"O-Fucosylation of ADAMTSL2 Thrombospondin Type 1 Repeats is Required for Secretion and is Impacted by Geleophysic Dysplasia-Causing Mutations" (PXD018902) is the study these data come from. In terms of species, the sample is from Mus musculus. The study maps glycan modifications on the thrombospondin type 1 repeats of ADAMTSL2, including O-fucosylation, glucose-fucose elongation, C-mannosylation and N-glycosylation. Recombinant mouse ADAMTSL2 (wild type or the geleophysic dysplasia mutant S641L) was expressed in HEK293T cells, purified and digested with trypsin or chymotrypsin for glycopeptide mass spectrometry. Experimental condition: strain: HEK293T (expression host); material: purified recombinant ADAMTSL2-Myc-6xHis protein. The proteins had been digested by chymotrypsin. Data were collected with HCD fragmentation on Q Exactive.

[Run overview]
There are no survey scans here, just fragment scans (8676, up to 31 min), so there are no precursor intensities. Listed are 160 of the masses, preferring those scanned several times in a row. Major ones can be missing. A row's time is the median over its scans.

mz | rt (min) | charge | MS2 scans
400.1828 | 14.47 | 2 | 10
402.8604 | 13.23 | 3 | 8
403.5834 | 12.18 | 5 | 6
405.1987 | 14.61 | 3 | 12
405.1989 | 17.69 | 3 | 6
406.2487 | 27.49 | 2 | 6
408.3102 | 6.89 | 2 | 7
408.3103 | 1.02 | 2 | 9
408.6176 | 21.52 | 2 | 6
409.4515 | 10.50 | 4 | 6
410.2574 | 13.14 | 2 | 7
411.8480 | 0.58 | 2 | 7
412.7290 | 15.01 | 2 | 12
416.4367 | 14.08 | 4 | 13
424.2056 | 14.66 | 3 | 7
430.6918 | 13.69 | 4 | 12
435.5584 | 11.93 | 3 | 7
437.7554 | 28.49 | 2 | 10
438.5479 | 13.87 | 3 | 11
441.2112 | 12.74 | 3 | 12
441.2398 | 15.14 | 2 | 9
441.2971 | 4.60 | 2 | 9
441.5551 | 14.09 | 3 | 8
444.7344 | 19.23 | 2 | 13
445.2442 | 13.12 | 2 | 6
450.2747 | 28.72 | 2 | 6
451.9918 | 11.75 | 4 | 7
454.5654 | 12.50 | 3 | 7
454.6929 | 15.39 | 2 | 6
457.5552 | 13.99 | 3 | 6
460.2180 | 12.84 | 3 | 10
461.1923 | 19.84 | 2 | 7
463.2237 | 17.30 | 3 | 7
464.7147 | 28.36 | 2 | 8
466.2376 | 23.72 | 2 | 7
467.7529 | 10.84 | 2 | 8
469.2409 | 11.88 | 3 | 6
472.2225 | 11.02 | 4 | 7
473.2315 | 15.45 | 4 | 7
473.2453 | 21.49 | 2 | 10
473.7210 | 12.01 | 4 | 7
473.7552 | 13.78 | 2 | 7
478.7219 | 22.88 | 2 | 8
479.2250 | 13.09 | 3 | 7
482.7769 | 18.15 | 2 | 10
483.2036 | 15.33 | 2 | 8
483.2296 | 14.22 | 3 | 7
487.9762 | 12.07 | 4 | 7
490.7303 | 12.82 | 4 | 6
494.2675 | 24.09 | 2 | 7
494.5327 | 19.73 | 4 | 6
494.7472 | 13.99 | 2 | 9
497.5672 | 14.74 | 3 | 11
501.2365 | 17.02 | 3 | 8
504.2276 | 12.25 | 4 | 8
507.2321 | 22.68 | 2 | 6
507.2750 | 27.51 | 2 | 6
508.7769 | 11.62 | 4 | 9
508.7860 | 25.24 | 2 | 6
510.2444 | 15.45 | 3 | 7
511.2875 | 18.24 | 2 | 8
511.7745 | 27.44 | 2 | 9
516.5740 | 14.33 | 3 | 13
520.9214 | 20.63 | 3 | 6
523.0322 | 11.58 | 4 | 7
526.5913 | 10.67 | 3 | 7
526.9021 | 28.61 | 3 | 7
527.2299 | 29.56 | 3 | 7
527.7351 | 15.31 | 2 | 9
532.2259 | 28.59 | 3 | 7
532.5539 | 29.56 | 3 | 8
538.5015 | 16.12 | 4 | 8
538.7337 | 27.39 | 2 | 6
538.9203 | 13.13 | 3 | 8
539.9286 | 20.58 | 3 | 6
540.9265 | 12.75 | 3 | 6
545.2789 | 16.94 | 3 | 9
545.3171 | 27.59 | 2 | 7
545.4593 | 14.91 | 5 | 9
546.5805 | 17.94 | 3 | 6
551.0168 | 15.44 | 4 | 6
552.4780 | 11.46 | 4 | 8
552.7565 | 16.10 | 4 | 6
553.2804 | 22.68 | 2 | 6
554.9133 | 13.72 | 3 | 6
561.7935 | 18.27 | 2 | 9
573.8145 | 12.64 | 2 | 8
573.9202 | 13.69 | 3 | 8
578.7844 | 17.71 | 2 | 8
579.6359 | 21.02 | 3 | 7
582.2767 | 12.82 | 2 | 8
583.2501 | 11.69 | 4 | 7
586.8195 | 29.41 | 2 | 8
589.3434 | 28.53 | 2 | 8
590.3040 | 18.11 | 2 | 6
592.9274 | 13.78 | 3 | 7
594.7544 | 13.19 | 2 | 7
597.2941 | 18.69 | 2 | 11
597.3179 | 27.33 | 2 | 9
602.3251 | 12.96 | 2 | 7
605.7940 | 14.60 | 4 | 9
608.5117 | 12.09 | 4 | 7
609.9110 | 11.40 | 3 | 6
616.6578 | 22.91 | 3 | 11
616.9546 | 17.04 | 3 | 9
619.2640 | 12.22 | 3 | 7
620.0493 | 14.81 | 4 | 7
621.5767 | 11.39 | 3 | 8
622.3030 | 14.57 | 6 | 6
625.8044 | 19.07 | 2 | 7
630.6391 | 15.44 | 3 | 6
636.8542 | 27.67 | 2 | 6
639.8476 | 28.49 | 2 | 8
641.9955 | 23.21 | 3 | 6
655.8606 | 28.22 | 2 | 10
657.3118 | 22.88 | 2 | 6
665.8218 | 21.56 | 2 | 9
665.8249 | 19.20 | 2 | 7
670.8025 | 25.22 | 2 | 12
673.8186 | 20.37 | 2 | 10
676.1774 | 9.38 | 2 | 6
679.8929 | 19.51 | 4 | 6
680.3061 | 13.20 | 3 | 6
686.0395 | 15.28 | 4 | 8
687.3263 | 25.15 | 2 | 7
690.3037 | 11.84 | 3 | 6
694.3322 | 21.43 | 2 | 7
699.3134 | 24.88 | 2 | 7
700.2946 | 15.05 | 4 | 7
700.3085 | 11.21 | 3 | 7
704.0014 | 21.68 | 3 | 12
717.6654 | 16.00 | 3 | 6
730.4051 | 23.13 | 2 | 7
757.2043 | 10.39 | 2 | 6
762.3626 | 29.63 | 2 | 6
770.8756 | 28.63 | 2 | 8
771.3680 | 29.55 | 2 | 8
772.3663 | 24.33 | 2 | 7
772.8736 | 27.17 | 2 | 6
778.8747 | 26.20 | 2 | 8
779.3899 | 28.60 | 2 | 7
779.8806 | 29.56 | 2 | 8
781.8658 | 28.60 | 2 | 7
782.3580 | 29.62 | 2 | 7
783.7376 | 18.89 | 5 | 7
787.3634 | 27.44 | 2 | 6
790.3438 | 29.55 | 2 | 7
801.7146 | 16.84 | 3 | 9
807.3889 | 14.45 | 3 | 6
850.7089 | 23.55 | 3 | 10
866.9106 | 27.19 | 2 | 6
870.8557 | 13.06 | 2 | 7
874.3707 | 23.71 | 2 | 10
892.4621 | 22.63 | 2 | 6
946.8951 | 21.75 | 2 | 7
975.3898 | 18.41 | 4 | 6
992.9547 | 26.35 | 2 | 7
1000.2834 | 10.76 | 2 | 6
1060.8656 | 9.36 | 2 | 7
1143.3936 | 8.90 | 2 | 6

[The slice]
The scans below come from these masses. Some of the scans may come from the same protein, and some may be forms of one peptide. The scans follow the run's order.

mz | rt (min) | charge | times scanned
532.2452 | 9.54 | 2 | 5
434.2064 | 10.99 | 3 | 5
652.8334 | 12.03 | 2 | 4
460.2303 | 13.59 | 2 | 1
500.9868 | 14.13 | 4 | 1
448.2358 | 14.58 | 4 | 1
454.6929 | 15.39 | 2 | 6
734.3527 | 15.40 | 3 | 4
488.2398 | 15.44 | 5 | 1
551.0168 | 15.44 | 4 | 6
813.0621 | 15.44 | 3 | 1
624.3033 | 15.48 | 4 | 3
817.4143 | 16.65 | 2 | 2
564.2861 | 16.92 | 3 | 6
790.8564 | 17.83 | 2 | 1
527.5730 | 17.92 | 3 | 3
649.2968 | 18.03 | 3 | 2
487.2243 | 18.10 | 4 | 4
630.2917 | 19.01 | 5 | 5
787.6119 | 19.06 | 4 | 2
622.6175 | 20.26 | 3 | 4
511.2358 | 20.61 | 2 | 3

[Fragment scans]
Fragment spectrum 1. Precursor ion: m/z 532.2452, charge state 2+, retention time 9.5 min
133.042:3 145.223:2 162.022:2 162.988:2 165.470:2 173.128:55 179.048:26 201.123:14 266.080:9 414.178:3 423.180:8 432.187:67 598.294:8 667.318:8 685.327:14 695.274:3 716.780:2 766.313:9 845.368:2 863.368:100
Top candidate: TVPARDGTSC[Carbamidomethyl]
Est. probability: 99%
Not ruled out: -
Protein: ADAMTS-like protein 2 (Adamtsl2, Q7TSK7)
Peak annotations:
mz,ion
133.042,imm C(cam)
173.128,a2
179.048,y1
201.123,b2
266.080,y2
423.180,y8-H2O++
432.187,y8++
598.294,int. PARDGT
695.274,y6
766.313,y7
863.368,y8

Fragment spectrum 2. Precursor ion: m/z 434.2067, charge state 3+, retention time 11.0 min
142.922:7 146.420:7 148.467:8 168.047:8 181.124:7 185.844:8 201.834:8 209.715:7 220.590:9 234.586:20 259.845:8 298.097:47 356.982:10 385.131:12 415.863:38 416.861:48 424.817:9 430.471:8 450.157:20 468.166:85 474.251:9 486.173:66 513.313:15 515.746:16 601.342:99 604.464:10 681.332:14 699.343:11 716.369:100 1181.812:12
Top candidate: HC[Carbamidomethyl]STVDGQRQL
Est. probability: 99%
Not ruled out: -
Protein: ADAMTS-like protein 2 (Adamtsl2, Q7TSK7)
Peak annotations:
mz,ion
234.586,b4-H2O++
298.097,b2
385.131,b3
468.166,b4-H2O
486.173,b4
601.342,y5
699.343,y6-NH3
716.369,y6

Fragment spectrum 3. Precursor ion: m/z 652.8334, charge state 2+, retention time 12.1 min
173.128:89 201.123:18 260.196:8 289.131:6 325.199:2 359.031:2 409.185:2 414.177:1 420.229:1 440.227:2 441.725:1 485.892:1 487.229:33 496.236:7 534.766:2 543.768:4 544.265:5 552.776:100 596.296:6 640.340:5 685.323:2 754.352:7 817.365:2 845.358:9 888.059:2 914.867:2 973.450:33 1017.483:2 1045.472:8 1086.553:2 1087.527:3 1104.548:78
Relative to scan 1, this peptide measures about 241.18 Da heavier. Shared peaks include scan 1's b2. Shifted by that mass, divided by the ion's charge: scan 1's y1 to 420.229 (y3 here), y8 to 1104.548 (y10 here), y8++ to 552.776 (y10++ here).
Top candidate: TVPARDGTSC[Carbamidomethyl]KL
Est. probability: 90%
Not ruled out: -
Protein: ADAMTS-like protein 2 (Adamtsl2, Q7TSK7)
Peak annotations:
mz,ion
173.128,a2
201.123,b2
260.196,y2
289.131,int. C[Carbamidomethyl]K
325.199,int. PAR
420.229,y3
440.227,int. PARD
543.768,y10-H2O++
544.265,y10-NH3++
552.776,y10++
640.340,b6
1017.483,a10
1045.472,b10
1087.527,y10-NH3
1104.548,y10

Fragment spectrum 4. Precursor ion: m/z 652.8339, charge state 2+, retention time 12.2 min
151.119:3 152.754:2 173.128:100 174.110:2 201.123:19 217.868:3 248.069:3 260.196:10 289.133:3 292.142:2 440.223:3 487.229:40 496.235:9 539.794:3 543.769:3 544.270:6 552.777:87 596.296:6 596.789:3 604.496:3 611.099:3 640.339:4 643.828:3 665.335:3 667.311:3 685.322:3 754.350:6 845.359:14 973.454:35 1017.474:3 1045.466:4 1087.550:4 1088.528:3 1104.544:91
The same precursor as scan 3 and at about the same time. Recurring here: scan 3's b2, b6, b10, y2, y10 and y10++.
Top candidate: TVPARDGTSC[Carbamidomethyl]KL
Est. probability: 80%
Not ruled out: -
Protein: ADAMTS-like protein 2 (Adamtsl2, Q7TSK7), if the peptide is right
Peak annotations:
mz,ion
173.128,a2
201.123,b2
248.069,int. SC[Carbamidomethyl]
260.196,y2
289.133,int. C[Carbamidomethyl]K
440.223,int. PARD
543.769,y10-H2O++
552.777,y10++
640.339,b6
643.828,prec-H2O++
1017.474,a10
1045.466,b10
1104.544,y10

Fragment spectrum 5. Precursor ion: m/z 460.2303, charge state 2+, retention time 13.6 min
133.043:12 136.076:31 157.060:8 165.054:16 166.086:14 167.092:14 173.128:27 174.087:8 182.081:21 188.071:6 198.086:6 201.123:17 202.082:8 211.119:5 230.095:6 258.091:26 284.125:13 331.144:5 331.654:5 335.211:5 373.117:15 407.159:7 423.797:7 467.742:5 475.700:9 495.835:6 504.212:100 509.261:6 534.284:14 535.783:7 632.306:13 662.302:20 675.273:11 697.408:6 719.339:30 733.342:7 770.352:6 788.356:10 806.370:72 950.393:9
Top candidate: ISSKPC[Carbamidomethyl]DL
Est. probability: 99%
Not ruled out: -
Protein: ADAMTS-like protein 2 (Adamtsl2, Q7TSK7)
Peak annotations:
mz,ion
133.043,imm C(cam)
173.128,a2
201.123,b2
230.095,int. PC[Carbamidomethyl]-CO
258.091,int. PC[Carbamidomethyl]
373.117,int. PC[Carbamidomethyl]D
407.159,y3
504.212,y4
632.306,y5
719.339,y6
770.352,b7-H2O
788.356,b7
806.370,y7

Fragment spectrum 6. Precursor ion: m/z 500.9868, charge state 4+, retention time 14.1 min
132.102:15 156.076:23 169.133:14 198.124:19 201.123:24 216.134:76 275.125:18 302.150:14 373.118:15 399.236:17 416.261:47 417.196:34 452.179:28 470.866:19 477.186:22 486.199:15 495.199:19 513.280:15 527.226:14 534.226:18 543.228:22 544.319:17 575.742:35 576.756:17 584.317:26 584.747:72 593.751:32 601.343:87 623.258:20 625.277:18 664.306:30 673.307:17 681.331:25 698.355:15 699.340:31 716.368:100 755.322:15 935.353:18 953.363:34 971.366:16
Top candidate: SKPC[Carbamidomethyl]DLHC[Carbamidomethyl]STVDGQRQL
Est. probability: 99%
Not ruled out: -
Protein: ADAMTS-like protein 2 (Adamtsl2, Q7TSK7)
Peak annotations:
mz,ion
132.102,y1
198.124,b2-H2O
201.123,int. TV
216.134,b2
373.118,int. PC[Carbamidomethyl]D
399.236,y3-NH3
416.261,y3
486.199,int. PC[Carbamidomethyl]DL
534.226,b9-H2O++
543.228,b9++
544.319,y4
584.317,y5-NH3
584.747,b10-H2O++
593.751,b10++
601.343,y5
623.258,int. PC[Carbamidomethyl]DLH
698.355,y6-H2O
699.340,y6-NH3
716.368,y6

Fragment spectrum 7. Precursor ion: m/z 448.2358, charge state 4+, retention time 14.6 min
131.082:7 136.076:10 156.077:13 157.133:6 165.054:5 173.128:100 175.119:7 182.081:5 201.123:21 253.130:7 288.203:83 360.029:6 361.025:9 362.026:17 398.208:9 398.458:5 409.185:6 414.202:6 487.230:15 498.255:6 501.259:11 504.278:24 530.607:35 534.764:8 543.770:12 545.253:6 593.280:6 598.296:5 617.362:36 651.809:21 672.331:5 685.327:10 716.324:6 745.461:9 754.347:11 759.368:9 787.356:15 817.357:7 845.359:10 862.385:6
Top candidate: TVPARDGTSC[Carbamidomethyl]KLTDLR
Est. probability: 90%
Not ruled out: -
Protein: ADAMTS-like protein 2 (Adamtsl2, Q7TSK7)
Peak annotations:
mz,ion
173.128,a2
175.119,y1
201.123,b2
288.203,y2
398.208,y14++++
398.458,y14++++ 13C
498.255,y13+++
504.278,y4
530.607,y14+++
598.296,int. PARDGT
617.362,y5
745.461,y6

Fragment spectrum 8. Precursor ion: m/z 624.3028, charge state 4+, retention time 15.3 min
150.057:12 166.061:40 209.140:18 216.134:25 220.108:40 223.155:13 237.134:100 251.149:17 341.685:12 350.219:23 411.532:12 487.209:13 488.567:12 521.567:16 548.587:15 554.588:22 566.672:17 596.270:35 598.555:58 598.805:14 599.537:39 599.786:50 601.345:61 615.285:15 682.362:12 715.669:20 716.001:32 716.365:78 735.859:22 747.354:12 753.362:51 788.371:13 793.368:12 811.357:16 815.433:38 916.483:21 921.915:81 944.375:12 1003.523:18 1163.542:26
Top candidate: VHISSKPC[Carbamidomethyl]DLH[Carbamidomethyl]C[Carbamidomethyl]STVDGQRQL
Est. probability: 70%
Not ruled out: -
Protein: ADAMTS-like protein 2 (Adamtsl2, Q7TSK7), if the peptide is right
Peak annotations:
mz,ion
209.140,a2
216.134,int. SK
223.155,int. HI-CO
237.134,b2
251.149,int. HI
350.219,b3
599.537,y20++++
599.786,y20++++ 13C
601.345,y5
715.669,y18+++
716.001,y18+++ 13C
716.365,y6
735.859,y12++
753.362,y19+++
788.371,b20+++
793.368,y13++
815.433,y7
916.483,y8
921.915,y15++
1003.523,y9
1163.542,y10

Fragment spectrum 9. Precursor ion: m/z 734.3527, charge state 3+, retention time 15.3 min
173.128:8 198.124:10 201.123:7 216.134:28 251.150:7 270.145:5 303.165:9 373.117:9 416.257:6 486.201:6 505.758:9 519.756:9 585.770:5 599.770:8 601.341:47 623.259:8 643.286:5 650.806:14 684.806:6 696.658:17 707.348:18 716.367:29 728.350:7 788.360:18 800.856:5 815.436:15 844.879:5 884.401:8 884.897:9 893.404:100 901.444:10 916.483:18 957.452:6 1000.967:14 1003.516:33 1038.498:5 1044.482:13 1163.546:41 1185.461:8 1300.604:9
Compared with scan 6, the neutral mass is about 200.12 Da heavier. The peaks in common include scan 6's y5 and y6. Moved by the same mass, divided by the ion's charge: scan 6's b9++ to 643.286 (b11++ here).
Top candidate: ISSKPC[Carbamidomethyl]DLHC[Carbamidomethyl]STVDGQRQL
Est. probability: 99%
Not ruled out: -
Protein: ADAMTS-like protein 2 (Adamtsl2, Q7TSK7)
Peak annotations:
mz,ion
173.128,a2
198.124,int. SK-H2O
201.123,b2
216.134,int. SK
251.150,int. LH
270.145,b3-H2O
303.165,int. SSK
373.117,int. PC[Carbamidomethyl]D
486.201,int. PC[Carbamidomethyl]DL
519.756,b9++
599.770,b10++
601.341,y5
623.259,int. PC[Carbamidomethyl]DLH
643.286,b11++
650.806,y11++
684.806,b12-H2O++
696.658,y18+++
707.348,y12++
716.367,y6
728.350,prec-H2O+++
788.360,b7
800.856,b14++
815.436,y7
844.879,y14++
893.404,b16++
901.444,b8
916.483,y8
957.452,y16++
1000.967,y17++
1003.516,y9
1038.498,b9
1044.482,y18++
1163.546,y10
1300.604,y11

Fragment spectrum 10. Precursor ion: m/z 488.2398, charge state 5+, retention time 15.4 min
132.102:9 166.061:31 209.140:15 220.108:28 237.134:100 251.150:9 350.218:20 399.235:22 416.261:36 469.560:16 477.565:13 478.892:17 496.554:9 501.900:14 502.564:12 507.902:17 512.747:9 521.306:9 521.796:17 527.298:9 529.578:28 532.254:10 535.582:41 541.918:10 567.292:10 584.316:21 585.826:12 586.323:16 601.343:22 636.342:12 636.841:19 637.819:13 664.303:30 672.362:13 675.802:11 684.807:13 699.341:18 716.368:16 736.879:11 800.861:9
Compared with scan 9, the neutral mass is about 236.13 Da heavier. The peaks in common include that scan's y5 and y6. Moved by the same mass, divided by the ion's charge: scan 9's b9++ to 637.819 (b11++ here).
Top candidate: VHISSKPC[Carbamidomethyl]DLHC[Carbamidomethyl]STVDGQRQL
Est. probability: 99%
Not ruled out: -
Protein: ADAMTS-like protein 2 (Adamtsl2, Q7TSK7)
Peak annotations:
mz,ion
132.102,y1
209.140,a2
237.134,b2
251.150,int. HI
350.218,b3
399.235,y3-NH3
416.261,y3
478.892,b12+++
507.902,b13+++
512.747,b9++
527.298,y4-NH3
584.316,y5-NH3
601.343,y5
637.819,b11++
699.341,y6-NH3
716.368,y6

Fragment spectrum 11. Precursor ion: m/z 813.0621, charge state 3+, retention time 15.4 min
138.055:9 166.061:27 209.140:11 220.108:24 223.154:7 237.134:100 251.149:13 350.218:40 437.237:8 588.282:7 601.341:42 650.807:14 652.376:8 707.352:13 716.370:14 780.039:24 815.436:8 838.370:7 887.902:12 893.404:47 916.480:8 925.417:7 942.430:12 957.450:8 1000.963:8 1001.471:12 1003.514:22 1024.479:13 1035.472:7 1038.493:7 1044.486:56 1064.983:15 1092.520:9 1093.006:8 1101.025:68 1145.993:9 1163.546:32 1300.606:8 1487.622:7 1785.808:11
The same neutral mass as scan 10, at another charge and at about the same time. Shared peaks include that scan's b2, b3, y5 and y6.
Top candidate: VHISSKPC[Carbamidomethyl]DLHC[Carbamidomethyl]STVDGQRQL
Est. probability: 99%
Not ruled out: -
Protein: ADAMTS-like protein 2 (Adamtsl2, Q7TSK7)
Peak annotations:
mz,ion
209.140,a2
223.154,int. HI-CO
237.134,b2
251.149,int. HI
350.218,b3
601.341,y5
650.807,y11++
652.376,b6
707.352,y12++
716.370,y6
780.039,y20+++
815.436,y7
893.404,y15++
916.480,y8
957.450,y16++
1000.963,y17++
1001.471,y17++ 13C
1003.514,y9
1024.479,b9
1035.472,y18-H2O++
1044.486,y18++
1092.520,y19-NH3++
1101.025,y19++
1163.546,y10
1300.606,y11
1785.808,y15

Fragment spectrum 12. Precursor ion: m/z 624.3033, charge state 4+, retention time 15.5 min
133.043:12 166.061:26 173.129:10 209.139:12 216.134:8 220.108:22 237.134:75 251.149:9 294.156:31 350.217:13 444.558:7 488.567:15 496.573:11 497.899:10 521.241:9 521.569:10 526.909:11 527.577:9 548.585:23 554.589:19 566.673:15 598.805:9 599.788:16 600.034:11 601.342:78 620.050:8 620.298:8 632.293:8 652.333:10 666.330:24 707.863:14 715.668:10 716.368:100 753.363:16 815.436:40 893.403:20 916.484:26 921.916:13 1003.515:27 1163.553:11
Top candidate: VHISSK[Carbamidomethyl]PC[Carbamidomethyl]DLHC[Carbamidomethyl]STVDGQRQL
Est. probability: 15%
Not ruled out: VHISSKPC[Carbamidomethyl]DLH[Carbamidomethyl]C[Carbamidomethyl]STVDGQRQL 15%; VHISSKPC[Carbamidomethyl]D[Carbamidomethyl]LHC[Carbamidomethyl]STVDGQRQL 5%
The doubt is over which residue is modified.
Protein: ADAMTS-like protein 2 (Adamtsl2, Q7TSK7), if the peptide is right
Peak annotations, taking the likeliest candidate:
mz,ion
133.043,imm C(cam)
209.139,a2
237.134,b2
251.149,int. HI
350.217,b3
444.558,b11+++
497.899,b12+++
526.909,b13+++
601.342,y5
620.050,prec-NH3++++
620.298,prec-NH3++++ 13C
666.330,b11++
715.668,y18+++
716.368,y6
753.363,y19+++
815.436,y7
893.403,y15++
916.484,y8
1003.515,y9
1163.553,y10

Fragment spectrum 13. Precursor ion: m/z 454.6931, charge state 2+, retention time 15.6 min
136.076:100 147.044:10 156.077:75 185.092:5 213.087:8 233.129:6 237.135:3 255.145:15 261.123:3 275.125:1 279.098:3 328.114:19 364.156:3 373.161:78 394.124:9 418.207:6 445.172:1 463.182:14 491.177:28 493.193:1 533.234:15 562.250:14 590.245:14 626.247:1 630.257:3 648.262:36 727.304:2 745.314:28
Top candidate: YPDDYVH
Est. probability: 99%
Not ruled out: -
Protein: ADAMTS-like protein 2 (Adamtsl2, Q7TSK7)
Peak annotations:
mz,ion
136.076,imm Y
156.077,y1
185.092,int. PD-CO
213.087,int. PD
233.129,a2
237.135,y2-H2O
255.145,y2
261.123,b2
279.098,int. DY
328.114,int. PDD
364.156,y6-H2O++
373.161,y6++
394.124,int. DDY
418.207,y3
463.182,a4
491.177,b4
493.193,int. DDYV
533.234,y4
590.245,int. PDDYV
630.257,y5-H2O
648.262,y5
727.304,y6-H2O
745.314,y6

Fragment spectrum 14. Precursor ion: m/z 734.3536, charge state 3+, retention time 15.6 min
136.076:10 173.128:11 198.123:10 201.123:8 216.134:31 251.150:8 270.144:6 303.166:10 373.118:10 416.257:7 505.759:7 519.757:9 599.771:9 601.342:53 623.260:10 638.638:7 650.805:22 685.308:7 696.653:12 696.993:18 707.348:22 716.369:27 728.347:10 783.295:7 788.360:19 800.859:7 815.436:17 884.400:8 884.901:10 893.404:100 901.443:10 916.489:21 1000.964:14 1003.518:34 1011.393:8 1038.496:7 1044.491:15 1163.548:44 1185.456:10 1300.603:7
The same precursor as scan 9 and at about the same time. Shared peaks include that scan's y9, y10, y11, y11++, y12++, y17++, y18++ and y18+++.
Top candidate: ISSKPC[Carbamidomethyl]DLHC[Carbamidomethyl]STVDGQRQL
Est. probability: 99%
Not ruled out: -
Protein: ADAMTS-like protein 2 (Adamtsl2, Q7TSK7)
Peak annotations:
mz,ion
173.128,a2
198.123,int. SK-H2O
201.123,b2
216.134,int. SK
251.150,int. LH
270.144,b3-H2O
303.166,int. SSK
373.118,int. PC[Carbamidomethyl]D
416.257,b4
519.757,b9++
599.771,b10++
601.342,y5
623.260,int. PC[Carbamidomethyl]DLH
638.638,y16+++
650.805,y11++
685.308,b12-NH3++
696.653,y18+++
696.993,y18+++ 13C
707.348,y12++
716.369,y6
728.347,prec-H2O+++
783.295,int. PC[Carbamidomethyl]DLHC[Carbamidomethyl]
788.360,b7
800.859,b14++
815.436,y7
884.400,b16-H2O++
884.901,b16-H2O++ 13C
893.404,b16++
901.443,b8
916.489,y8
1000.964,y17++
1003.518,y9
1038.496,b9
1044.491,y18++
1163.548,y10
1300.603,y11

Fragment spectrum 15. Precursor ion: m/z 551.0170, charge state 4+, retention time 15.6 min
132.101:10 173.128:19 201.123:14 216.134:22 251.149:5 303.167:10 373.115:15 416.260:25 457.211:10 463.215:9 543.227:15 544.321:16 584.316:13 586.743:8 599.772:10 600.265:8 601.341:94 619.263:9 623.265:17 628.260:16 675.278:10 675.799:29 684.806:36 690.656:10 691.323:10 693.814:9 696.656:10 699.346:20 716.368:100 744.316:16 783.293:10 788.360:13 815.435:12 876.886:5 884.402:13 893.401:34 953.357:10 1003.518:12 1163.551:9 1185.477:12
Same neutral mass as scan 14, at another charge and at about the same time. The peaks in common include scan 14's b10++, b16++, y5, y6, y7, y9, y10 and y18+++.
Top candidate: ISSKPC[Carbamidomethyl]DLHC[Carbamidomethyl]STVDGQRQL
Est. probability: 99%
Not ruled out: -
Protein: ADAMTS-like protein 2 (Adamtsl2, Q7TSK7)
Peak annotations:
mz,ion
132.101,y1
173.128,a2
201.123,b2
216.134,int. SK
251.149,int. LH
303.167,int. SSK
373.115,int. PC[Carbamidomethyl]D
416.260,y3
544.321,y4
584.316,y5-NH3
599.772,b10++
601.341,y5
684.806,b12-H2O++
690.656,b18+++
693.814,b12++
696.656,y18+++
699.346,y6-NH3
716.368,y6
783.293,int. PC[Carbamidomethyl]DLHC[Carbamidomethyl]
788.360,b7
815.435,y7
893.401,b16++
1003.518,y9
1163.551,y10

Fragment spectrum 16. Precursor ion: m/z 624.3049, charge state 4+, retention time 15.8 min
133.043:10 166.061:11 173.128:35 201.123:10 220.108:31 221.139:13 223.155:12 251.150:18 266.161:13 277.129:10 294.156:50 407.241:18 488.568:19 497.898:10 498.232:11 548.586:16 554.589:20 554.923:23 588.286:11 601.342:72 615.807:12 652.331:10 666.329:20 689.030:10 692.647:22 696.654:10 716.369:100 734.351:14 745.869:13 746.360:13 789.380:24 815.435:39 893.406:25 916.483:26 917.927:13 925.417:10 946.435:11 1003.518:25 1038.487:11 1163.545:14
Top candidate: VH[Carbamidomethyl]ISSKPC[Carbamidomethyl]DLHC[Carbamidomethyl]STVDGQRQL
Est. probability: 25%
Not ruled out: [Carbamidomethyl]-VHISSKPC[Carbamidomethyl]DLHC[Carbamidomethyl]STVDGQRQL 15%
The doubt is over which residue is modified.
Protein: ADAMTS-like protein 2 (Adamtsl2, Q7TSK7), if the peptide is right
Peak annotations, taking the likeliest candidate:
mz,ion
133.043,imm C(cam)
173.128,int. IS-CO
201.123,int. IS
223.155,int. LH-CO
251.150,int. LH
266.161,a2
294.156,b2
407.241,b3
497.898,b12+++
498.232,b12+++ 13C
601.342,y5
666.329,b11++
696.654,y18+++
716.369,y6
734.351,y19+++
815.435,y7
893.406,y15++
916.483,y8
1003.518,y9
1163.545,y10

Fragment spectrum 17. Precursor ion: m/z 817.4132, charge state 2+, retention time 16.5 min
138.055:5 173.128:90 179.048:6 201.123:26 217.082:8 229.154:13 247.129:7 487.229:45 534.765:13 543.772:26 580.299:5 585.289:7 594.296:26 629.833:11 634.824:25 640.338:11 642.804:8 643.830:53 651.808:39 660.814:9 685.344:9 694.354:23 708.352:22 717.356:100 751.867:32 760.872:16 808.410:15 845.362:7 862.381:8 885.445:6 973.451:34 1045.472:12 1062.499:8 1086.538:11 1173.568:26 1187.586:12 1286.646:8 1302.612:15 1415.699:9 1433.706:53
Against scan 3, this peptide measures about 329.16 Da heavier. Recurring here: scan 3's b2, b6 and b10. Shifted by that mass, divided by the ion's charge: that scan's y10 to 1433.706 (y13 here), y10++ to 717.356 (y13++ here).
Top candidate: TVPARDGTSC[Carbamidomethyl]KLTDL
Est. probability: 99%
Not ruled out: -
Protein: ADAMTS-like protein 2 (Adamtsl2, Q7TSK7)
Peak annotations:
mz,ion
173.128,a2
201.123,b2
217.082,int. TD
247.129,y2
634.824,b12-H2O++
640.338,b6
643.830,b12++
685.344,b13-H2O++
694.354,b13++
708.352,y13-H2O++
717.356,y13++
751.867,b14++
808.410,prec-H2O++
885.445,b9
1045.472,b10
1173.568,b11
1286.646,b12
1415.699,y13-H2O
1433.706,y13

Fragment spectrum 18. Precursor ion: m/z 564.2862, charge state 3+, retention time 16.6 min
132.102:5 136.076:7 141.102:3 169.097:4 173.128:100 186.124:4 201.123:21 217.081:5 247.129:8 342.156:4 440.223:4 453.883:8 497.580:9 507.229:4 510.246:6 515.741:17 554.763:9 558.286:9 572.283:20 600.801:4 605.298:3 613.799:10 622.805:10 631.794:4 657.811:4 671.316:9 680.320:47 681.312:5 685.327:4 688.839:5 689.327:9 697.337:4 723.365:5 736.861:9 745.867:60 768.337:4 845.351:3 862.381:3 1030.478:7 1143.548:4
Top candidate: TVPARDGTSC[Carbamidomethyl]K[Carbamidomethyl]LTDL
Est. probability: 25%
Not ruled out: TVPARD[Carbamidomethyl]GTSC[Carbamidomethyl]KLTDL 10%
The doubt is over which residue is modified.
Protein: ADAMTS-like protein 2 (Adamtsl2, Q7TSK7), if the peptide is right
Peak annotations, taking the likeliest candidate:
mz,ion
132.102,y1
141.102,int. PA-CO
169.097,int. PA
173.128,a2
201.123,b2
217.081,int. TD
247.129,y2
440.223,int. PARD
497.580,y13+++
558.286,prec-H2O+++
697.337,y12++
736.861,y13-H2O++
745.867,y13++

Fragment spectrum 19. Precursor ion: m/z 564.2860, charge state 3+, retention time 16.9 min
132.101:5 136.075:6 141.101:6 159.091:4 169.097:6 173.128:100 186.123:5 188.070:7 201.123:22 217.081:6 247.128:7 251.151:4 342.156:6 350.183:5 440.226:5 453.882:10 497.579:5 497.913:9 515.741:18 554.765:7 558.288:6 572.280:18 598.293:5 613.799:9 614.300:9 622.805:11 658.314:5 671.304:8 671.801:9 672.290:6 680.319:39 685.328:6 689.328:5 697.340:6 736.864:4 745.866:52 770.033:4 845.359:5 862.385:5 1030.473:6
Top candidate: TVPARDGTSC[Carbamidomethyl]K[Carbamidomethyl]LTDL
Est. probability: 25%
Not ruled out: TVPARD[Carbamidomethyl]GTSC[Carbamidomethyl]KLTDL 10%
The doubt is over which residue is modified.
Protein: ADAMTS-like protein 2 (Adamtsl2, Q7TSK7), if the peptide is right
Peak annotations, taking the likeliest candidate:
mz,ion
132.101,y1
141.101,int. PA-CO
169.097,int. PA
173.128,a2
201.123,b2
217.081,int. TD
247.128,y2
440.226,int. PARD
497.579,y13+++
598.293,int. PARDGT
697.340,y12++
736.864,y13-H2O++
745.866,y13++

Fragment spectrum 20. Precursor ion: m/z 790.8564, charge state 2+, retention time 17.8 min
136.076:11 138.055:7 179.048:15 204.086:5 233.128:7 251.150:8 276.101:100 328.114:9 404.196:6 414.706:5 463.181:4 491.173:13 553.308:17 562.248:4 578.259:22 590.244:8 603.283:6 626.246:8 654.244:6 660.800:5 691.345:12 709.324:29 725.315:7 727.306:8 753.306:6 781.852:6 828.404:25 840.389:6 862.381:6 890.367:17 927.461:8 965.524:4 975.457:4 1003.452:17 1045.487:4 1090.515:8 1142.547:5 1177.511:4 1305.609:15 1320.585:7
Against scan 13, this peptide measures about 672.33 Da heavier. Recurring here: that scan's b4. Shifted by that mass, divided by the ion's charge: scan 13's y1 to 828.404 (y7 here), y2 to 927.461 (y8 here), y5 to 1320.585 (y11 here), y6++ to 709.324 (y12++ here).
Top candidate: YPDDYVHISSKPC[Carbamidomethyl]
Est. probability: 99%
Not ruled out: -
Protein: ADAMTS-like protein 2 (Adamtsl2, Q7TSK7)
Peak annotations:
mz,ion
136.076,imm Y
179.048,y1
233.128,a2
251.150,int. HI
276.101,y2
328.114,int. PDD
404.196,y3
414.706,y7++
463.181,a4
491.173,b4
578.259,y5
590.244,int. PDDYV
603.283,y10++
626.246,a5
654.244,b5
660.800,y11++
691.345,y6
709.324,y12++
725.315,a6
727.306,int. PDDYVH
753.306,b6
781.852,prec-H2O++
828.404,y7
890.367,b7
927.461,y8
975.457,a8
1003.452,b8
1177.511,b10
1305.609,b11
1320.585,y11

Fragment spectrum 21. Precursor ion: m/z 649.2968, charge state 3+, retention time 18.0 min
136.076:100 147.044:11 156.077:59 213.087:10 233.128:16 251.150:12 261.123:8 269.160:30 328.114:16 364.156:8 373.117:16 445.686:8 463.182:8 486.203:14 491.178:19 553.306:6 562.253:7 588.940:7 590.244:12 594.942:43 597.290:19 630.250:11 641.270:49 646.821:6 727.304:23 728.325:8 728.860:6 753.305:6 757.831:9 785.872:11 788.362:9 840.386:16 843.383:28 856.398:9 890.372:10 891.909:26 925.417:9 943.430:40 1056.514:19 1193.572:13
Relative to scan 20, this peptide measures about 365.17 Da heavier. The peaks in common include that scan's b4, b6 and b7. Moved by the same mass, divided by the ion's charge: scan 20's y2 to 641.270 (y5 here), y5 to 943.430 (y8 here), y6 to 1056.514 (y9 here), y7 to 1193.572 (y10 here), y7++ to 597.290 (y10++ here).
Top candidate: YPDDYVHISSKPC[Carbamidomethyl]DLH
Est. probability: 99%
Not ruled out: -
Protein: ADAMTS-like protein 2 (Adamtsl2, Q7TSK7)
Peak annotations:
mz,ion
136.076,imm Y
156.077,y1
213.087,int. PD
233.128,a2
251.150,y2-H2O
261.123,b2
269.160,y2
328.114,int. PDD
373.117,int. PC[Carbamidomethyl]D
445.686,b7++
463.182,a4
486.203,int. PC[Carbamidomethyl]DL
491.178,b4
590.244,int. PDDYV
594.942,y15+++
597.290,y10++
641.270,y5
646.821,y11++
727.304,int. PDDYVH
753.305,b6
785.872,y13++
843.383,y14++
856.398,y7
890.372,b7
891.909,y15++
925.417,y8-H2O
943.430,y8
1056.514,y9
1193.572,y10

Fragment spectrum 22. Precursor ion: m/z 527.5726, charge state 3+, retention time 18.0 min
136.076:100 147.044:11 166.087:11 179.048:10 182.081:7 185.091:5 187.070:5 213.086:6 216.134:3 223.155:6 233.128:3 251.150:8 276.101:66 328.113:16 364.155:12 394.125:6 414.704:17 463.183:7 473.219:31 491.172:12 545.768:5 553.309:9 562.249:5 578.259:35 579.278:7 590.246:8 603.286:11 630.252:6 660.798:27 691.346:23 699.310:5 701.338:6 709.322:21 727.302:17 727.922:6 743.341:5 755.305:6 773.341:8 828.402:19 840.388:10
The same neutral mass as scan 20, at another charge and at about the same time. Recurring here: scan 20's y2, y5, y6, y7, y7++, y10++, y11++ and y12++.
Top candidate: YPDDYVHISSKPC[Carbamidomethyl]
Est. probability: 99%
Not ruled out: -
Protein: ADAMTS-like protein 2 (Adamtsl2, Q7TSK7)
Peak annotations:
mz,ion
136.076,imm Y
179.048,y1
185.091,int. PD-CO
213.086,int. PD
216.134,int. SK
223.155,int. HI-CO
233.128,a2
251.150,int. HI
276.101,y2
328.113,int. PDD
394.125,int. DDY
414.704,y7++
463.183,a4
473.219,y4-H2O
491.172,b4
545.768,y9++
578.259,y5
590.246,int. PDDYV
603.286,y10++
660.798,y11++
691.346,y6
709.322,y12++
727.302,int. PDDYVH
828.402,y7

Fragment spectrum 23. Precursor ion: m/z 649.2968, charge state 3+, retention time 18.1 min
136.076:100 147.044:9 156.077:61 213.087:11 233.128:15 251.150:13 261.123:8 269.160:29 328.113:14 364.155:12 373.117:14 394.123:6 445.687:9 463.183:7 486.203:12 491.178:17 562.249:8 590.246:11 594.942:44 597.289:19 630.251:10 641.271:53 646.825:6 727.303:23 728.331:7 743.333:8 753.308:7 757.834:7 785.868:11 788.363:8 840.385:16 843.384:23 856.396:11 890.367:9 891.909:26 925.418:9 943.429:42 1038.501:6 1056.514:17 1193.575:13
The same precursor as scan 21 and at about the same time. Shared peaks include scan 21's y9, y10, y10++, y11++, y13++, y14++, y15++ and y15+++.
Top candidate: YPDDYVHISSKPC[Carbamidomethyl]DLH
Est. probability: 99%
Not ruled out: -
Protein: ADAMTS-like protein 2 (Adamtsl2, Q7TSK7)
Peak annotations:
mz,ion
136.076,imm Y
156.077,y1
213.087,int. PD
233.128,a2
251.150,y2-H2O
261.123,b2
269.160,y2
328.113,int. PDD
373.117,int. PC[Carbamidomethyl]D
394.123,int. DDY
445.687,b7++
463.183,a4
486.203,int. PC[Carbamidomethyl]DL
491.178,b4
590.246,int. PDDYV
594.942,y15+++
597.289,y10++
641.271,y5
646.825,y11++
727.303,int. PDDYVH
753.308,b6
785.868,y13++
843.384,y14++
856.396,y7
890.367,b7
891.909,y15++
925.418,y8-H2O
943.429,y8
1038.501,y9-H2O
1056.514,y9
1193.575,y10

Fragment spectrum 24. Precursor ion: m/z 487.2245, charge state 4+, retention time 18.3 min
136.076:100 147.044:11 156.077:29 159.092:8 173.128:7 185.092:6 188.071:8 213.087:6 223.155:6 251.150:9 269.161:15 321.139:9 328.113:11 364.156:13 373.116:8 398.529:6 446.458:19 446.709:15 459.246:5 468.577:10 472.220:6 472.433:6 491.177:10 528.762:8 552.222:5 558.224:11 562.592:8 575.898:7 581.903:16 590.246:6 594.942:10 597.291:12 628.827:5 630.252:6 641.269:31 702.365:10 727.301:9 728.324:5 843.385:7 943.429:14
Same neutral mass as scan 21, at another charge and at about the same time. Shared peaks include that scan's b4, y1, y2, y5, y8, y10++, y14++ and y15+++.
Top candidate: YPDDYVHISSKPC[Carbamidomethyl]DLH
Est. probability: 99%
Not ruled out: -
Protein: ADAMTS-like protein 2 (Adamtsl2, Q7TSK7)
Peak annotations:
mz,ion
136.076,imm Y
156.077,y1
185.092,int. PD-CO
213.087,int. PD
251.150,y2-H2O
269.161,y2
321.139,y5++
328.113,int. PDD
373.116,int. PC[Carbamidomethyl]D
398.529,y10+++
446.458,y15++++
446.709,y15++++ 13C
472.220,y8++
491.177,b4
528.762,y9++
562.592,y14+++
590.246,int. PDDYV
594.942,y15+++
597.291,y10++
641.269,y5
727.301,int. PDDYVH
843.385,y14++
943.429,y8

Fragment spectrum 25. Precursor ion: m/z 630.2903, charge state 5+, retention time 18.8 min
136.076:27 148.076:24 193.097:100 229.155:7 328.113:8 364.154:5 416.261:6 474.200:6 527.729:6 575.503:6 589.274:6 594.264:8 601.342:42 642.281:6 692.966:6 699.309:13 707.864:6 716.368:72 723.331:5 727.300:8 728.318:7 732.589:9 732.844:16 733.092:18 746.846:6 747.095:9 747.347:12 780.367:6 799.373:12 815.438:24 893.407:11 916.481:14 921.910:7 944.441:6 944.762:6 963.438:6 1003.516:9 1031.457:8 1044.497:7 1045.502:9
Top candidate: [Carbamidomethyl]-YPDDYVHISSKPC[Carbamidomethyl]DLHC[Carbamidomethyl]STVDGQRQL
Est. probability: 25%
Not ruled out: YPDDYVH[Carbamidomethyl]ISSKPC[Carbamidomethyl]DLHC[Carbamidomethyl]STVDGQRQL 5%
The doubt is over which residue is modified.
Protein: ADAMTS-like protein 2 (Adamtsl2, Q7TSK7), if the peptide is right
Peak annotations, taking the likeliest candidate:
mz,ion
136.076,imm Y
193.097,a1
328.113,int. PDD
416.261,y3
474.200,b7++
601.342,y5
716.368,y6
727.300,int. PDDYVH
815.438,y7
893.407,y15++
916.481,y8
963.438,b24+++
1003.516,y9
1044.497,y18++

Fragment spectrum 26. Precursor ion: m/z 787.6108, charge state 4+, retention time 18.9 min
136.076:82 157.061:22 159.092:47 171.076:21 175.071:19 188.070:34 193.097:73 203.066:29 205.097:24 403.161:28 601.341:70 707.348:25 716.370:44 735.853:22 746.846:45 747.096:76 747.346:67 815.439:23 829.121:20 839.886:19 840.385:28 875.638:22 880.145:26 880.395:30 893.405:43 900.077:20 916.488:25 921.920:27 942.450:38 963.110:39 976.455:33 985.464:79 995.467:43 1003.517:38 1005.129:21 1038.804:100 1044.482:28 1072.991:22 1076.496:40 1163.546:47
Top candidate: [Carbamidomethyl]-YPDDYVHISSKPC[Carbamidomethyl]DLHC[Carbamidomethyl]STVDGQRQL
Est. probability: 15%
Not ruled out: YPDDYVH[Carbamidomethyl]ISSKPC[Carbamidomethyl]DLHC[Carbamidomethyl]STVDGQRQL 10%; YPDDYVHISSK[Carbamidomethyl]PC[Carbamidomethyl]DLHC[Carbamidomethyl]STVDGQRQL 5%
The doubt is over which residue is modified.
Protein: ADAMTS-like protein 2 (Adamtsl2, Q7TSK7), if the peptide is right
Peak annotations, taking the likeliest candidate:
mz,ion
136.076,imm Y
193.097,a1
601.341,y5
707.348,y12++
716.370,y6
815.439,y7
893.405,y15++
916.488,y8
976.455,y25+++
1003.517,y9
1044.482,y18++
1163.546,y10

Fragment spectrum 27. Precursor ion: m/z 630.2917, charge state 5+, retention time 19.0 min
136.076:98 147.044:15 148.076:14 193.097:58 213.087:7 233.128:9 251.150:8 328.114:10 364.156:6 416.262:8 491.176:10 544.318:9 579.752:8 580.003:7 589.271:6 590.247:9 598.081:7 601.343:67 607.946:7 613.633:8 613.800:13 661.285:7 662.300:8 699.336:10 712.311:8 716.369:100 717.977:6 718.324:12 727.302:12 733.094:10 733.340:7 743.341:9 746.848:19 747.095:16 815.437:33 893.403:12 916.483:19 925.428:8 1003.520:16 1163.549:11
Top candidate: YPDDYVH[Carbamidomethyl]ISSKPC[Carbamidomethyl]DLHC[Carbamidomethyl]STVDGQRQL
Est. probability: 15%
Not ruled out: YPDDYVHISSK[Carbamidomethyl]PC[Carbamidomethyl]DLHC[Carbamidomethyl]STVDGQRQL 15%; [Carbamidomethyl]-YPDDYVHISSKPC[Carbamidomethyl]DLHC[Carbamidomethyl]STVDGQRQL 5%
The doubt is over which residue is modified.
Protein: ADAMTS-like protein 2 (Adamtsl2, Q7TSK7), if the peptide is right
Peak annotations, taking the likeliest candidate:
mz,ion
136.076,imm Y
213.087,int. PD
233.128,a2
251.150,int. LH
328.114,int. PDD
416.262,y3
491.176,b4
544.318,y4
590.247,int. PDDYV
601.343,y5
662.300,b16+++
699.336,y6-NH3
716.369,y6
815.437,y7
893.403,y15++
916.483,y8
1003.520,y9
1163.549,y10

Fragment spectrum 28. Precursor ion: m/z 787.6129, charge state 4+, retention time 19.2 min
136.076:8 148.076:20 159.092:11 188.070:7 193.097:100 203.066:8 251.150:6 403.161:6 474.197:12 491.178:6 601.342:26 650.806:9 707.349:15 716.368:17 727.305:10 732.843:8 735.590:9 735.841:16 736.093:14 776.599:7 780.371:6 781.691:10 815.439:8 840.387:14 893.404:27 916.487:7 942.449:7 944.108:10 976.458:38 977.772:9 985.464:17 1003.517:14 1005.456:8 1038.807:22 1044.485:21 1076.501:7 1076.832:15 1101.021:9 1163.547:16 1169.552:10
Top candidate: YPDDYVH[Carbamidomethyl]ISSKPC[Carbamidomethyl]DLHC[Carbamidomethyl]STVDGQRQL
Est. probability: 35%
Not ruled out: [Carbamidomethyl]-YPDDYVHISSKPC[Carbamidomethyl]DLHC[Carbamidomethyl]STVDGQRQL 25%; YPD[Carbamidomethyl]DYVHISSKPC[Carbamidomethyl]DLHC[Carbamidomethyl]STVDGQRQL 5%; YPDD[Carbamidomethyl]YVHISSKPC[Carbamidomethyl]DLHC[Carbamidomethyl]STVDGQRQL 5%
The doubt is over which residue is modified.
Protein: ADAMTS-like protein 2 (Adamtsl2, Q7TSK7), if the peptide is right
Peak annotations, taking the likeliest candidate:
mz,ion
136.076,imm Y
474.197,b7++
491.178,b4
601.342,y5
650.806,y11++
707.349,y12++
716.368,y6
815.439,y7
893.404,y15++
916.487,y8
1003.517,y9
1044.485,y18++
1101.021,y19++
1163.547,y10

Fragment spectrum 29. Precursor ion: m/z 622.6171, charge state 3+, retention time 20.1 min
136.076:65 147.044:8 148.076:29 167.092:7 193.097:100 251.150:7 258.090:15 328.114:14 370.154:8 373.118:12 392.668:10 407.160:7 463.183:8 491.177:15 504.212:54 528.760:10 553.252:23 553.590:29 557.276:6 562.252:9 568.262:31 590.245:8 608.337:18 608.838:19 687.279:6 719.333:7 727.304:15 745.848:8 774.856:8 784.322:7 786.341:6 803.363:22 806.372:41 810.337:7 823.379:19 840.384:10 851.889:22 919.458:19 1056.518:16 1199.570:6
Top candidate: YPDD[Carbamidomethyl]YVHISSKPC[Carbamidomethyl]DL
Est. probability: 30%
Not ruled out: [Carbamidomethyl]-YPDDYVHISSKPC[Carbamidomethyl]DL 15%; YPDDYVH[Carbamidomethyl]ISSKPC[Carbamidomethyl]DL 10%; YPD[Carbamidomethyl]DYVHISSKPC[Carbamidomethyl]DL 5%
The doubt is over which residue is modified.
Protein: ADAMTS-like protein 2 (Adamtsl2, Q7TSK7), if the peptide is right
Peak annotations, taking the likeliest candidate:
mz,ion
136.076,imm Y
373.118,int. PC[Carbamidomethyl]D
407.160,y3
504.212,y4
528.760,y9++
568.262,y14+++
719.333,y6
745.848,y12++
784.322,int. PDD[Carbamidomethyl]YVH
803.363,y13++
806.372,y7
810.337,b6
851.889,y14++
919.458,y8
1056.518,y9

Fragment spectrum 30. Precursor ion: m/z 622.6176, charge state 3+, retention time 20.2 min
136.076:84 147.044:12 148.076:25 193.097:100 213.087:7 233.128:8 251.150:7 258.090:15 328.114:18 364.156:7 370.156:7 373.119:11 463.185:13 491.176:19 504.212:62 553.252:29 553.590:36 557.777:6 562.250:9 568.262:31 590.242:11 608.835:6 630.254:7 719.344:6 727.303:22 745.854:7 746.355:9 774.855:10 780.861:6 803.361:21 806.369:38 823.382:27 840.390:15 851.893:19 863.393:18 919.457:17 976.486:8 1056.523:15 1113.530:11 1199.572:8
Top candidate: no confident match

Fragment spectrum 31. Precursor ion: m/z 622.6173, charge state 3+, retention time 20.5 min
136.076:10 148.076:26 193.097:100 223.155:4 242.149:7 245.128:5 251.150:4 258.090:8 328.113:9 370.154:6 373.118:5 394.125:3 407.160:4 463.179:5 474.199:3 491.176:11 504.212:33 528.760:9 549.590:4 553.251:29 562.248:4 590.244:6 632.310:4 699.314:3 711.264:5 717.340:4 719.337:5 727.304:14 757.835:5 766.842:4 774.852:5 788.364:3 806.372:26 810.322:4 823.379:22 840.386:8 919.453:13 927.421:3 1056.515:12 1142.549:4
Compared with scan 5, the neutral mass is about 946.38 Da heavier. Shared peaks include that scan's y3, y4, y5, y6 and y7.
Top candidate: [Carbamidomethyl]-YPDDYVHISSKPC[Carbamidomethyl]DL
Est. probability: 85%
Not ruled out: -
Protein: ADAMTS-like protein 2 (Adamtsl2, Q7TSK7)
Peak annotations:
mz,ion
136.076,imm Y
193.097,a1
223.155,int. HI-CO
251.150,int. HI
258.090,int. PC[Carbamidomethyl]
328.113,int. PDD
373.118,int. PC[Carbamidomethyl]D
394.125,int. DDY
407.160,y3
474.199,b7++
491.176,int. PDDY
504.212,y4
528.760,y9++
590.244,int. PDDYV
632.310,y5
711.264,b5
717.340,y12++
719.337,y6
727.304,int. PDDYVH
774.852,y13++
788.364,y7-H2O
806.372,y7
823.379,y14++
919.453,y8
1056.515,y9

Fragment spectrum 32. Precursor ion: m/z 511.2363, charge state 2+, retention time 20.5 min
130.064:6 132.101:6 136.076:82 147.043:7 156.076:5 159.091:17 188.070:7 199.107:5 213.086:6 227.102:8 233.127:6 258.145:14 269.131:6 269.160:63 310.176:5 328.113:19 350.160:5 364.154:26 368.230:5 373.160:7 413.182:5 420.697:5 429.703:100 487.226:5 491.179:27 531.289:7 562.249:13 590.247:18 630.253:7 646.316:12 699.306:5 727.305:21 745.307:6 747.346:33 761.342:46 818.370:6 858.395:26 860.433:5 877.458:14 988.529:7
Against scan 13, this peptide measures about 113.09 Da heavier. Recurring here: that scan's b4. Shifted by that mass: that scan's y1 to 269.160 (y2 here), y2 to 368.230 (y3 here), y3 to 531.289 (y4 here), y4 to 646.316 (y5 here), y5 to 761.342 (y6 here).
Top candidate: YPDDYVHI
Est. probability: 99%
Not ruled out: -
Protein: ADAMTS-like protein 2 (Adamtsl2, Q7TSK7)
Peak annotations:
mz,ion
132.101,y1
136.076,imm Y
213.086,int. PD
233.127,a2
269.160,y2
328.113,int. PDD
368.230,y3
420.697,y7-H2O++
429.703,y7++
491.179,b4
531.289,y4
590.247,int. PDDYV
646.316,y5
727.305,int. PDDYVH
761.342,y6
858.395,y7

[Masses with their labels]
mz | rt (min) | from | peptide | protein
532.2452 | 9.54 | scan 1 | TVPARDGTSC[Carbamidomethyl] | Adamtsl2
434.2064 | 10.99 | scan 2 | HC[Carbamidomethyl]STVDGQRQL | Adamtsl2
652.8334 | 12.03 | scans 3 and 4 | TVPARDGTSC[Carbamidomethyl]KL | Adamtsl2
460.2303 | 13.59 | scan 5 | ISSKPC[Carbamidomethyl]DL | Adamtsl2
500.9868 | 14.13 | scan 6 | SKPC[Carbamidomethyl]DLHC[Carbamidomethyl]STVDGQRQL | Adamtsl2
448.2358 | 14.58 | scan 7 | TVPARDGTSC[Carbamidomethyl]KLTDLR | Adamtsl2
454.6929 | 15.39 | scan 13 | YPDDYVH | Adamtsl2
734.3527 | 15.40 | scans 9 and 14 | ISSKPC[Carbamidomethyl]DLHC[Carbamidomethyl]STVDGQRQL | Adamtsl2
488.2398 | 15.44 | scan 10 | VHISSKPC[Carbamidomethyl]DLHC[Carbamidomethyl]STVDGQRQL | Adamtsl2
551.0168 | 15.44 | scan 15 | ISSKPC[Carbamidomethyl]DLHC[Carbamidomethyl]STVDGQRQL | Adamtsl2
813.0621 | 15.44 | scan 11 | VHISSKPC[Carbamidomethyl]DLHC[Carbamidomethyl]STVDGQRQL | Adamtsl2
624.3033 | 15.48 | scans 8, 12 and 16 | VHISSKPC[Carbamidomethyl]DLH[Carbamidomethyl]C[Carbamidomethyl]STVDGQRQL (uncertain) | Adamtsl2, if the peptide is right
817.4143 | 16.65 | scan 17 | TVPARDGTSC[Carbamidomethyl]KLTDL | Adamtsl2
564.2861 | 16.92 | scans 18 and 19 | TVPARDGTSC[Carbamidomethyl]K[Carbamidomethyl]LTDL (only a guess) | Adamtsl2, if the peptide is right
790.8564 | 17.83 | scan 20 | YPDDYVHISSKPC[Carbamidomethyl] | Adamtsl2
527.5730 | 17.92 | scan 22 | YPDDYVHISSKPC[Carbamidomethyl] | Adamtsl2
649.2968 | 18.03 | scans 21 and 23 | YPDDYVHISSKPC[Carbamidomethyl]DLH | Adamtsl2
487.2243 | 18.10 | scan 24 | YPDDYVHISSKPC[Carbamidomethyl]DLH | Adamtsl2
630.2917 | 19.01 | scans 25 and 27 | [Carbamidomethyl]-YPDDYVHISSKPC[Carbamidomethyl]DLHC[Carbamidomethyl]STVDGQRQL (only a guess) | Adamtsl2, if the peptide is right
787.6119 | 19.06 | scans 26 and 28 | YPDDYVH[Carbamidomethyl]ISSKPC[Carbamidomethyl]DLHC[Carbamidomethyl]STVDGQRQL (only a guess) | Adamtsl2, if the peptide is right
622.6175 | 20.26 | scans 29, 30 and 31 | [Carbamidomethyl]-YPDDYVHISSKPC[Carbamidomethyl]DL | Adamtsl2
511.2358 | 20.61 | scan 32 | YPDDYVHI | Adamtsl2

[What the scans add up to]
- Scans 1, 2, 3, 5, 6, 7, 9, 10, 11, 13, 14, 15, 17, 20, 21, 22, 23, 24, 31 and 32: 14 peptides of ADAMTS-like protein 2 (Adamtsl2, Q7TSK7). These scans cover residues 136-177 of its 957 residues. Scans 4, 8, 12, 16, 18, 19, 25, 26, 27, 28 and 29 may belong here too.